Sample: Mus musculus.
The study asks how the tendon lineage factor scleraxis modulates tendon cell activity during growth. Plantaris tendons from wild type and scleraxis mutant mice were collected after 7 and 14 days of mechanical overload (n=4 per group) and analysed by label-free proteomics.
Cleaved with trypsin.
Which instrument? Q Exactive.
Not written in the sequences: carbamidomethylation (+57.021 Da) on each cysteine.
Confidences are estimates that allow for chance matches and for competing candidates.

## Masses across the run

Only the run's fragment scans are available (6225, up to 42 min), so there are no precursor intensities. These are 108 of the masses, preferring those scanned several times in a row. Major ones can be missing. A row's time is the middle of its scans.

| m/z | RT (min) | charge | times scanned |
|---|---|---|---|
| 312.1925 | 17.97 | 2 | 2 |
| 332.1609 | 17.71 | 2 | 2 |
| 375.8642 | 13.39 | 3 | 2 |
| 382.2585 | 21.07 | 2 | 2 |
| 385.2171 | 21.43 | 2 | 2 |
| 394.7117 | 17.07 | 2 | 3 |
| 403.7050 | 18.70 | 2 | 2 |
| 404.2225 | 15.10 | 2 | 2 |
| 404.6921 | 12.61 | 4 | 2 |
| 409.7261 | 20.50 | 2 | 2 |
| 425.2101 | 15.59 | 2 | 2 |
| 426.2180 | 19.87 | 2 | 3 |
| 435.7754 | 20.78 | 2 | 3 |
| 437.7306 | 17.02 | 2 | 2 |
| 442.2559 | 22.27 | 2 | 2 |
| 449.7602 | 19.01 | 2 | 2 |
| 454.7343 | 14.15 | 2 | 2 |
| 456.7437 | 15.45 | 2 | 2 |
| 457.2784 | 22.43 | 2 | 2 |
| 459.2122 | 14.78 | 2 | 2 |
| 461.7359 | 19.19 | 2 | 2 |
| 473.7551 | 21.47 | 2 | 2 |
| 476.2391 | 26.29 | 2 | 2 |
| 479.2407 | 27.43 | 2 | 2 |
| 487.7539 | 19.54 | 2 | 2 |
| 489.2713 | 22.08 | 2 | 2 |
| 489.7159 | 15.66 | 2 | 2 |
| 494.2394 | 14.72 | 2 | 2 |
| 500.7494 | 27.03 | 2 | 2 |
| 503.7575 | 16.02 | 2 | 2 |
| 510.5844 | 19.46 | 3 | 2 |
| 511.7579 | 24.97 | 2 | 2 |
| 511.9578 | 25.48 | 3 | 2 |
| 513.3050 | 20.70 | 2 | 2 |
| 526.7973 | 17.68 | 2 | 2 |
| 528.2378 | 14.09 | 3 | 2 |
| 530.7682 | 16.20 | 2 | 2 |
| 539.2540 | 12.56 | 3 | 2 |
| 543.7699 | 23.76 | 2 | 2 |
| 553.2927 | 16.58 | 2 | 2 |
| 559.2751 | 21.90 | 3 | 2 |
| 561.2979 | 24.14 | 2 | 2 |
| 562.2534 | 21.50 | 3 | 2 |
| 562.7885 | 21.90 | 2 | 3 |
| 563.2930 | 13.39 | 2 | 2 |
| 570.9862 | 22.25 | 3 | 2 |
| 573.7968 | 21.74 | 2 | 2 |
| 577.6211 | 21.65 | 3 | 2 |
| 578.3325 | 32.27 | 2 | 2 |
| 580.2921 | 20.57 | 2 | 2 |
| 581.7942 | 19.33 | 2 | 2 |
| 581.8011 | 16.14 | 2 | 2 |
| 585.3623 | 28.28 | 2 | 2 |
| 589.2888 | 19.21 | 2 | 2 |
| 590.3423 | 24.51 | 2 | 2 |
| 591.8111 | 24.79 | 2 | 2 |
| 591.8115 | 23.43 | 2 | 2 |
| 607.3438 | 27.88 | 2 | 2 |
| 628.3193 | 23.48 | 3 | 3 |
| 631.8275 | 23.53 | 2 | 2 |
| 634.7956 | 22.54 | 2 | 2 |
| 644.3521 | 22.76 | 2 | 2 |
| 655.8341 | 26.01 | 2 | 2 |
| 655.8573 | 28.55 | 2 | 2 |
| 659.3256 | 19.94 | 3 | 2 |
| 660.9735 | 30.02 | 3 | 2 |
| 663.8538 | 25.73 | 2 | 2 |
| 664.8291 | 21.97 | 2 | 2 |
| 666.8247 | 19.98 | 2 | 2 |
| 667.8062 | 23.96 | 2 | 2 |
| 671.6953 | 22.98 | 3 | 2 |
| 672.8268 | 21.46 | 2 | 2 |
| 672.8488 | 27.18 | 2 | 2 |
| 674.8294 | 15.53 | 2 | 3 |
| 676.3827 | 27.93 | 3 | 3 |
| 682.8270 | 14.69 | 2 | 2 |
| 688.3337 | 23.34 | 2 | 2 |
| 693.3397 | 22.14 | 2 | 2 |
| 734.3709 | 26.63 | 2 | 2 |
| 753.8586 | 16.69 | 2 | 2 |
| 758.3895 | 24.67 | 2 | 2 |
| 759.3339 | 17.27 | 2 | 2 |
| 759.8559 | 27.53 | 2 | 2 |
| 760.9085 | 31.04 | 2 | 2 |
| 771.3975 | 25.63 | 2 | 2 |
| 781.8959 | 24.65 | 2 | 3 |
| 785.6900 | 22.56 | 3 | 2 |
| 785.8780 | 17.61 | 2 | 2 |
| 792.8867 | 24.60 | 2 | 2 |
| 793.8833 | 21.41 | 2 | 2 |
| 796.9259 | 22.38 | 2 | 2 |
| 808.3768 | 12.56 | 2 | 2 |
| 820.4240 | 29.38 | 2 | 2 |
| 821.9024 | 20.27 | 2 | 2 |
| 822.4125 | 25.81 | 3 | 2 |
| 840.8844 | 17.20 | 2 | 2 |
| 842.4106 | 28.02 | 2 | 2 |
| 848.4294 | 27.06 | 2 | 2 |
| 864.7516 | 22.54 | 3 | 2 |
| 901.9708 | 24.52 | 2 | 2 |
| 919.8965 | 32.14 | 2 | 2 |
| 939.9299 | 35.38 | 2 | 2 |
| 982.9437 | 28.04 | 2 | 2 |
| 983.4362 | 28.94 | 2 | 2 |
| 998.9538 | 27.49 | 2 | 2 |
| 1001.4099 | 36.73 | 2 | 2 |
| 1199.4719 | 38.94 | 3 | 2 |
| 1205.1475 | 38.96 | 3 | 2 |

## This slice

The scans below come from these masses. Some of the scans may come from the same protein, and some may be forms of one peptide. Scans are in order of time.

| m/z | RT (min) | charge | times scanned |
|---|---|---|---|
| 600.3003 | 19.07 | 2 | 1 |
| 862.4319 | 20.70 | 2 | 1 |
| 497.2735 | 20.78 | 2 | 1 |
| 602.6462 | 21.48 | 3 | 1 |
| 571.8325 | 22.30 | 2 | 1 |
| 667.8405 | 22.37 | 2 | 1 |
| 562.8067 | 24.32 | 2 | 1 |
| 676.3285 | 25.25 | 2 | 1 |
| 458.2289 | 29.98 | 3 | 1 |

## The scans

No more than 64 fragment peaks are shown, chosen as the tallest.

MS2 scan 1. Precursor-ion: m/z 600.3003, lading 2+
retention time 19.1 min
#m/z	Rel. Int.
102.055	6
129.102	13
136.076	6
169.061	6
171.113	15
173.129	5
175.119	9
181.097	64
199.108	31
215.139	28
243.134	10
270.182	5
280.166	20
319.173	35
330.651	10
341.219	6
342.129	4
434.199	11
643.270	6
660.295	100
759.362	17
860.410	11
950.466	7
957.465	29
Rank 1: LEPTVPEDSGR - confident
Peak assignments: 102.055 -> E immonium; 171.113 -> PT-CO internal; 175.119 -> y1; 181.097 -> PT-H2O internal; 199.108 -> PT internal; 215.139 -> a2; 243.134 -> b2; 319.173 -> y3; 330.651 -> y6^2; 342.129 -> PED internal; 434.199 -> y4; 643.270 -> y6-NH3; 660.295 -> y6; 759.362 -> y7; 860.410 -> y8; 957.465 -> y9

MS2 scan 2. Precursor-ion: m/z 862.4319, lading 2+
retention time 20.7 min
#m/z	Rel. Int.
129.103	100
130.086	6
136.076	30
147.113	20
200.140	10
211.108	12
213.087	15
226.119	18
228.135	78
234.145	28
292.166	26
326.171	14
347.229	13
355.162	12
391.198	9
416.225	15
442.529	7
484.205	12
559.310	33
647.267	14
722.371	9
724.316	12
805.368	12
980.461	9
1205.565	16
Rank 1: LNYKPQEEYPDLSK - confident
Peak assignments: 129.103 -> y1-H2O; 130.086 -> y1-NH3; 136.076 -> Y immonium; 147.113 -> y1; 200.140 -> a2; 211.108 -> b2-NH3; 213.087 -> PD internal; 226.119 -> PQ internal; 228.135 -> b2; 234.145 -> y2; 292.166 -> YK internal; 326.171 -> PDL internal; 347.229 -> y3; 355.162 -> PQE internal; 391.198 -> b3; 484.205 -> PQEE internal; 559.310 -> y5; 647.267 -> PQEEY internal; 722.371 -> y6; 980.461 -> y8; 1205.565 -> y10

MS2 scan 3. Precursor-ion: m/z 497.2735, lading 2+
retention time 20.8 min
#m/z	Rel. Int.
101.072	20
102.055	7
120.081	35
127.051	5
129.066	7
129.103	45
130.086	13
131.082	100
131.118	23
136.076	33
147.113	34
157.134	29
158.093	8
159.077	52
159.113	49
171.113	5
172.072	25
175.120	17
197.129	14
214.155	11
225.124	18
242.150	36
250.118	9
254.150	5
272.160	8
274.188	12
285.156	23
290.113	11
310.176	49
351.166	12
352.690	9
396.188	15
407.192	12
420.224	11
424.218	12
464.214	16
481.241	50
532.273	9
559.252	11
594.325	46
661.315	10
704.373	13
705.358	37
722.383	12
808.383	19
Rank 1: SAIQLGNYK - confident
Peak assignments: 101.072 -> Q immonium; 129.103 -> y1-H2O; 130.086 -> y1-NH3; 131.082 -> a2; 136.076 -> Y immonium; 147.113 -> y1; 159.077 -> b2; 171.113 -> LG internal; 172.072 -> GN internal; 214.155 -> IQ-CO internal; 242.150 -> IQ internal; 254.150 -> b3-H2O; 272.160 -> b3; 285.156 -> LGN internal; 310.176 -> y2; 407.192 -> y3-NH3; 424.218 -> y3; 464.214 -> y4-NH3; 481.241 -> y4; 594.325 -> y5; 705.358 -> y6-NH3; 722.383 -> y6

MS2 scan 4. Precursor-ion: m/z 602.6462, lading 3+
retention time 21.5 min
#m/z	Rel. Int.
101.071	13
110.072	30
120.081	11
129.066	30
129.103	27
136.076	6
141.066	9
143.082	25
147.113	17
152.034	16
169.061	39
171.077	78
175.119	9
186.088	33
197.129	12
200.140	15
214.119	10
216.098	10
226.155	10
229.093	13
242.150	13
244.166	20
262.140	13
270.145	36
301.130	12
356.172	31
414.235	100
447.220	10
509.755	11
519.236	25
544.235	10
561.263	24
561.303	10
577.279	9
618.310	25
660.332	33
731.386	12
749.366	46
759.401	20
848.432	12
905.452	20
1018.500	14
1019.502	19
Rank 1: FAHYVITSQVVNNADK - confident
Peak assignments: 101.071 -> Q immonium; 110.072 -> H immonium; 120.081 -> F immonium; 129.103 -> y1-H2O; 136.076 -> Y immonium; 147.113 -> y1; 262.140 -> y2; 356.172 -> b3; 414.235 -> SQVV internal; 447.220 -> y4; 519.236 -> b4; 544.235 -> y5-NH3; 561.263 -> y5; 618.310 -> b5; 660.332 -> y6; 731.386 -> b6; 759.401 -> y7

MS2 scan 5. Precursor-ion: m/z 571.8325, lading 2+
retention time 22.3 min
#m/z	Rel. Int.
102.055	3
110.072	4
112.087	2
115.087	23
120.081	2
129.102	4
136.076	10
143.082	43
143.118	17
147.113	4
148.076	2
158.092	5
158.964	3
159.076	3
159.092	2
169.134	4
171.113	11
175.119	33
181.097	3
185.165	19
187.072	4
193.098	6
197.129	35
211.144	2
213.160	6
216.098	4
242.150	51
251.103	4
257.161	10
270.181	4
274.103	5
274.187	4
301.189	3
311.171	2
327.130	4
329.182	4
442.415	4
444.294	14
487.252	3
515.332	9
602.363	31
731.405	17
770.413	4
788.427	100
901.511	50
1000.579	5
Rank 1: AAVLGESAGLVR - confident
Peak assignments: 102.055 -> E immonium; 112.087 -> R-NH3 immonium; 115.087 -> a2; 143.082 -> b2; 143.118 -> AV-CO internal; 158.092 -> y1-NH3; 159.076 -> SA internal; 171.113 -> AV internal; 175.119 -> y1; 185.165 -> VL-CO internal; 187.072 -> GE internal; 213.160 -> VL internal; 216.098 -> SAG internal; 242.150 -> b3; 257.161 -> y2-NH3; 270.181 -> VLG internal; 274.103 -> GES internal; 274.187 -> y2; 329.182 -> SAGL internal; 444.294 -> y4; 515.332 -> y5; 602.363 -> y6; 731.405 -> y7; 770.413 -> y8-H2O; 788.427 -> y8; 901.511 -> y9; 1000.579 -> y10

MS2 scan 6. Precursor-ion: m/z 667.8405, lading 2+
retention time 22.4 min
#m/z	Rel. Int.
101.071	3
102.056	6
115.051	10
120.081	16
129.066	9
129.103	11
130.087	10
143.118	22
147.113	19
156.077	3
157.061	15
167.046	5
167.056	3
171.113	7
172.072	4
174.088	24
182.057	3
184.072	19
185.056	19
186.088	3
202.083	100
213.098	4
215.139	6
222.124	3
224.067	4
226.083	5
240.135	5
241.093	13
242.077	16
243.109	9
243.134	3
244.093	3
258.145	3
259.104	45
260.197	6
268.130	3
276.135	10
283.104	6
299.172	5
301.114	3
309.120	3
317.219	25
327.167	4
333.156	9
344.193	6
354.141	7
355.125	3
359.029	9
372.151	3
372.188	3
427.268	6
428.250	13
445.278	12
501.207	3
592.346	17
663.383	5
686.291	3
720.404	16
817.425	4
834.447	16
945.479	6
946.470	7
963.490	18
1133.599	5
Rank 1: NSGIENGAFQGLK - confident
Peak assignments: 101.071 -> Q immonium; 102.056 -> E immonium; 120.081 -> F immonium; 129.066 -> GA internal; 129.103 -> y1-H2O; 130.087 -> y1-NH3; 143.118 -> GI-CO internal; 147.113 -> y1; 171.113 -> GI internal; 172.072 -> NG internal; 174.088 -> a2; 184.072 -> b2-H2O; 185.056 -> b2-NH3; 186.088 -> QG internal; 202.083 -> b2; 215.139 -> IE-CO internal; 226.083 -> EN-H2O internal; 240.135 -> SGI-H2O internal; 241.093 -> b3-H2O; 242.077 -> b3-NH3; 243.109 -> NGA internal; 243.134 -> IE internal; 244.093 -> EN internal; 258.145 -> SGI internal; 259.104 -> b3; 260.197 -> y2; 276.135 -> FQ internal; 283.104 -> ENG-H2O internal; 299.172 -> QGL internal; 301.114 -> ENG internal; 317.219 -> y3; 333.156 -> FQG internal; 344.193 -> a4; 372.151 -> ENGA internal; 372.188 -> b4; 427.268 -> y4-H2O; 428.250 -> y4-NH3; 445.278 -> y4; 592.346 -> y5; 663.383 -> y6; 720.404 -> y7; 817.425 -> y8-NH3; 834.447 -> y8; 945.479 -> y9-H2O; 946.470 -> y9-NH3; 963.490 -> y9; 1133.599 -> y11

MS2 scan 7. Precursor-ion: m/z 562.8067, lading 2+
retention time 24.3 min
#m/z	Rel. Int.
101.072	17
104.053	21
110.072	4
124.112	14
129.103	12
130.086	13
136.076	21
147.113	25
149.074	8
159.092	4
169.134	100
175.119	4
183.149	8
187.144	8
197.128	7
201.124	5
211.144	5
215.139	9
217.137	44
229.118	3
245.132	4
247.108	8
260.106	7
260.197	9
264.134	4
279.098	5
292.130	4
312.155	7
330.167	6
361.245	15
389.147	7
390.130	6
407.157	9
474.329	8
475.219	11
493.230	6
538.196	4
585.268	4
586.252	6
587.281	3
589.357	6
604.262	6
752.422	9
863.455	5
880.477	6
Rank 1: LMQYDITIK - confident
Peak assignments: 101.072 -> Q immonium; 104.053 -> M immonium; 129.103 -> y1-H2O; 130.086 -> y1-NH3; 136.076 -> Y immonium; 147.113 -> y1; 217.137 -> a2; 245.132 -> b2; 260.197 -> y2; 312.155 -> DIT-H2O internal; 330.167 -> DIT internal; 361.245 -> y3; 407.157 -> QYD internal; 474.329 -> y4; 493.230 -> YDIT internal; 538.196 -> MQYD internal; 589.357 -> y5; 752.422 -> y6; 863.455 -> y7-NH3; 880.477 -> y7

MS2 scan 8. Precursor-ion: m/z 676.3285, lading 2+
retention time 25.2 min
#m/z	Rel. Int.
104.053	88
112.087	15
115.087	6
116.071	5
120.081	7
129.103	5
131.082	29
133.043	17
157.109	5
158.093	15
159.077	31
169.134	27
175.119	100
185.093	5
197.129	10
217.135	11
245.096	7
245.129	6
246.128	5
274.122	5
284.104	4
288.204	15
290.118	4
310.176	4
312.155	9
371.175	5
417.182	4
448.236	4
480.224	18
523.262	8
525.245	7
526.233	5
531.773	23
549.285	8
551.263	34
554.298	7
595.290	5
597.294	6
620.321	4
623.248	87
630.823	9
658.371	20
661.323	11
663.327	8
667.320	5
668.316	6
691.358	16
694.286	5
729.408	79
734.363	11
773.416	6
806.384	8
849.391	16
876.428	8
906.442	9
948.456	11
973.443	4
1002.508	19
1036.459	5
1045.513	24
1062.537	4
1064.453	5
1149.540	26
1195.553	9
Rank 1: SAMPVDAPLCLR and a sodium ion in place of a proton (+21.982 Da), position not fixed by the fragments - probable
Peak assignments: 104.053 -> M immonium; 112.087 -> R-NH3 immonium; 131.082 -> a2; 133.043 -> C(cam) immonium; 157.109 -> y1-H2O; 158.093 -> y1-NH3; 159.077 -> b2; 169.134 -> PV-CO internal; 175.119 -> y1; 197.129 -> PV internal; 246.128 -> LC-CO internal; 274.122 -> LC internal; 288.204 -> y2; 290.118 -> b3; 371.175 -> PLC internal; 448.236 -> y3; 523.262 -> y9-NH3^2; 531.773 -> y9^2; 597.294 -> y10^2; 623.248 -> b6; 658.371 -> y5; 667.320 -> parent-H2O^2; 694.286 -> b7; 729.408 -> y6; 849.391 -> y7-NH3; 948.456 -> y8-NH3; 1036.459 -> a10; 1045.513 -> y9-NH3; 1062.537 -> y9; 1064.453 -> b10

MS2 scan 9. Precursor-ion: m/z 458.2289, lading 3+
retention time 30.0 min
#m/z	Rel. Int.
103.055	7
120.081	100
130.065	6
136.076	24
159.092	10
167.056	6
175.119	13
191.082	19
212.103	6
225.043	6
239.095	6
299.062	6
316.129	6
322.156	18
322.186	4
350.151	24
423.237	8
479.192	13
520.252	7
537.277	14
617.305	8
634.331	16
Rank 1: YWEIFPNTFR - confident
Peak assignments: 120.081 -> F immonium; 136.076 -> Y immonium; 159.092 -> W immonium; 175.119 -> y1; 212.103 -> PN internal; 316.129 -> WE internal; 322.156 -> a2; 322.186 -> y2; 350.151 -> b2; 423.237 -> y3; 479.192 -> b3; 520.252 -> y4-NH3; 537.277 -> y4; 617.305 -> y5-NH3; 634.331 -> y5

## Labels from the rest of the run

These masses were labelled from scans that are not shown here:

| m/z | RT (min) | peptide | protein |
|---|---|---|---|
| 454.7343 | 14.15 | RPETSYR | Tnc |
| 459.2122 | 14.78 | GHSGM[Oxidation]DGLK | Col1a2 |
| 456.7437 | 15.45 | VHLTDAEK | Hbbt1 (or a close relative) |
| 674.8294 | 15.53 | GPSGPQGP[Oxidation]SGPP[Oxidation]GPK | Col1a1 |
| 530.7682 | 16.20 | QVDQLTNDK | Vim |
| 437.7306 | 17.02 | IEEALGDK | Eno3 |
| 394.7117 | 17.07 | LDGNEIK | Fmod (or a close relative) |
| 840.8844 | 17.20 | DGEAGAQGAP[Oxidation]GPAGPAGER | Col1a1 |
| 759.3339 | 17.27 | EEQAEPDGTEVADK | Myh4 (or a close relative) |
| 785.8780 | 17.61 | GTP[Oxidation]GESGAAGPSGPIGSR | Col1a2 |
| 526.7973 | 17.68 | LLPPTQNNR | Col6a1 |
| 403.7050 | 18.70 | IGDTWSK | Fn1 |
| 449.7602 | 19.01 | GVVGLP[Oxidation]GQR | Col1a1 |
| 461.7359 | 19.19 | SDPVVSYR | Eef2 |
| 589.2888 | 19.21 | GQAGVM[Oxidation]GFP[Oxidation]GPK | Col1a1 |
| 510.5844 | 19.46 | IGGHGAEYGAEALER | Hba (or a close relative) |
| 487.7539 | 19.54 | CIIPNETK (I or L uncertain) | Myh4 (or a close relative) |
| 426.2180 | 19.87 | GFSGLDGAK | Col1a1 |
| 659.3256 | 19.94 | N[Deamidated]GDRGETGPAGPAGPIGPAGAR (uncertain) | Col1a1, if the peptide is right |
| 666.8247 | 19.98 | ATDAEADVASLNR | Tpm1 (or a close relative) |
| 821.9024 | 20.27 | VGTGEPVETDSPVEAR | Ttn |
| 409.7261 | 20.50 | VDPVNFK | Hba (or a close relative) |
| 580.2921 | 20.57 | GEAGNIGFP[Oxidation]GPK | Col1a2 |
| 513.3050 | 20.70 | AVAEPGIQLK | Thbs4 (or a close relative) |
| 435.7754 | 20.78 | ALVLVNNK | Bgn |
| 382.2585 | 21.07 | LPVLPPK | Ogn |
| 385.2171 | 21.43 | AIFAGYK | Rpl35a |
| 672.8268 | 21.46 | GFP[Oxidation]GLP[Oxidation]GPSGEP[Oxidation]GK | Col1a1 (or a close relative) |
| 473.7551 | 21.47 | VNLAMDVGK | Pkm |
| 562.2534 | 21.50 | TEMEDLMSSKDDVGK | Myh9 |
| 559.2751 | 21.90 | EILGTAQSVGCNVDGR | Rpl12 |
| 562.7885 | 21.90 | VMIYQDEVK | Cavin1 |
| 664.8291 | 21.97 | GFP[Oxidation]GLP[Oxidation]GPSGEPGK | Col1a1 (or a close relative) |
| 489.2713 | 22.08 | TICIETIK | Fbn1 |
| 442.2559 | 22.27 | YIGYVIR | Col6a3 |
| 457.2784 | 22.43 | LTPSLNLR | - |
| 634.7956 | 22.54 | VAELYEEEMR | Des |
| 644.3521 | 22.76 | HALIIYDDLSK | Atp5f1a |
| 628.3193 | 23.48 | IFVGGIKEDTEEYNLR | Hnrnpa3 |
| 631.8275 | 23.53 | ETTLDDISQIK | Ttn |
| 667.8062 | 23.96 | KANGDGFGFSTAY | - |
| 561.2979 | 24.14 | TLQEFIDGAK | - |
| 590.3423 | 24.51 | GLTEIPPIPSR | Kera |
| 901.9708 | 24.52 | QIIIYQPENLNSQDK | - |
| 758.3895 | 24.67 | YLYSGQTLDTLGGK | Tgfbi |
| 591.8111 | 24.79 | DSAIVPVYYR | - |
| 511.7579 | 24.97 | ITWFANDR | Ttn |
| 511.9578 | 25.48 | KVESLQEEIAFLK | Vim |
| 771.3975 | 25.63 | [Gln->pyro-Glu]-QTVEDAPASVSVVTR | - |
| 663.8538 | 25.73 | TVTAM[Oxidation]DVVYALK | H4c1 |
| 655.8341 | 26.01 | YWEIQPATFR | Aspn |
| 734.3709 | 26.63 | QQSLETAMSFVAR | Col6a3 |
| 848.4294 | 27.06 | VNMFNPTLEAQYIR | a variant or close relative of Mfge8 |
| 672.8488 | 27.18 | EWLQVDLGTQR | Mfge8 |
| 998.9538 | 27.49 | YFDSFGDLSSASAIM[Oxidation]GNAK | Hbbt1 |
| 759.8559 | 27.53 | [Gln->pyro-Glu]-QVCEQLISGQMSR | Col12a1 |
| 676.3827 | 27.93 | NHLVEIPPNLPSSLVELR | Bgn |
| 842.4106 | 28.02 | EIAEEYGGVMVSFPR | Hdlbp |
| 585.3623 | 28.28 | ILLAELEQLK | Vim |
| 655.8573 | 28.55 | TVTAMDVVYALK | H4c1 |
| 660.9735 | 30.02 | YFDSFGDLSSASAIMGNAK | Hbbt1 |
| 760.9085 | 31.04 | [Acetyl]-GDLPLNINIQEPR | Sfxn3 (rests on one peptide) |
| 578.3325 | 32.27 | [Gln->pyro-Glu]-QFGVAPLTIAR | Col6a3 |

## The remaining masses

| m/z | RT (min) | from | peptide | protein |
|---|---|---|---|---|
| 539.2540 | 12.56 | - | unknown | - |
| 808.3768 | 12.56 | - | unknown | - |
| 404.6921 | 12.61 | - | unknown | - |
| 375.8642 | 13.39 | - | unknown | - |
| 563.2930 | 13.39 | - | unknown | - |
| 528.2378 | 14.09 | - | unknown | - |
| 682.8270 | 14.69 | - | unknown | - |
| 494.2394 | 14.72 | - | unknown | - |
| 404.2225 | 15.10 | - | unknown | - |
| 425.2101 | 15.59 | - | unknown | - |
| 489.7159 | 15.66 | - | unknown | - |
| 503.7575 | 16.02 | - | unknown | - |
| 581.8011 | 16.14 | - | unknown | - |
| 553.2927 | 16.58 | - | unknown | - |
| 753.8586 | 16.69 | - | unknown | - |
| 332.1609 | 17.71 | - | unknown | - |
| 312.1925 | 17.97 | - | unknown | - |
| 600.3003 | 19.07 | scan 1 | LEPTVPEDSGR | Hspg2 |
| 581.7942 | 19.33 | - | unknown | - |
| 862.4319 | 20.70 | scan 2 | LNYKPQEEYPDLSK | Ckm |
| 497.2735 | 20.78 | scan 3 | SAIQLGNYK | Dcn |
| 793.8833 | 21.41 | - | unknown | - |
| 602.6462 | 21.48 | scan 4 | FAHYVITSQVVNNADK | Itih1 |
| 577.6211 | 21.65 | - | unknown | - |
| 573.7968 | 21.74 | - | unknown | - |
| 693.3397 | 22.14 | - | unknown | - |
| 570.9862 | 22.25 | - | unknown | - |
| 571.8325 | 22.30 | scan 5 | AAVLGESAGLVR | Itih1 |
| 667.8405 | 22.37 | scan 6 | NSGIENGAFQGLK | Dcn |
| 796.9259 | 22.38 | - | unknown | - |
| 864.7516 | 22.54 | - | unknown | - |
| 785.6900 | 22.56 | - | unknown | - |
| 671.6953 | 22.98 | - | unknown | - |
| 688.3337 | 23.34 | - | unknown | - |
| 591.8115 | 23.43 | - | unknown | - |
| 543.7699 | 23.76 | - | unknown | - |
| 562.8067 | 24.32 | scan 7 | LMQYDITIK | Itih1 |
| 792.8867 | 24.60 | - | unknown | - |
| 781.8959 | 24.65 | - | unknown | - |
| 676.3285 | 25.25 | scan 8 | SAMPVDAPLCLR with a sodium ion in place of a proton (+21.982 Da); the site is not settled | Fmod |
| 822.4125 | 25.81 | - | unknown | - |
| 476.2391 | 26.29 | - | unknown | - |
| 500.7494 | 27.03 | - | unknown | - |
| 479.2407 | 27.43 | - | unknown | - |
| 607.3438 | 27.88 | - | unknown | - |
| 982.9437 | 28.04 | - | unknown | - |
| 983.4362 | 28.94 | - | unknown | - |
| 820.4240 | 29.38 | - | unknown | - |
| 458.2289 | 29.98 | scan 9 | YWEIFPNTFR | Dcn |
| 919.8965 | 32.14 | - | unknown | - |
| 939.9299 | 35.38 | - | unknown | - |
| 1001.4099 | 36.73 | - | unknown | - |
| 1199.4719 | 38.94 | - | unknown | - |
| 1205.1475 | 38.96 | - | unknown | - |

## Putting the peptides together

- Scans 3, 6 and 9: 3 peptides of Decorin (Dcn, P28654). These scans cover residues 183-195, 331-340 and 346-354 of its 354 residues.
- Scans 4, 5 and 7: 3 peptides of Inter-alpha-trypsin inhibitor heavy chain H1 (Itih1, Q61702). These scans cover residues 63-78, 123-134 and 169-177 of its 907 residues.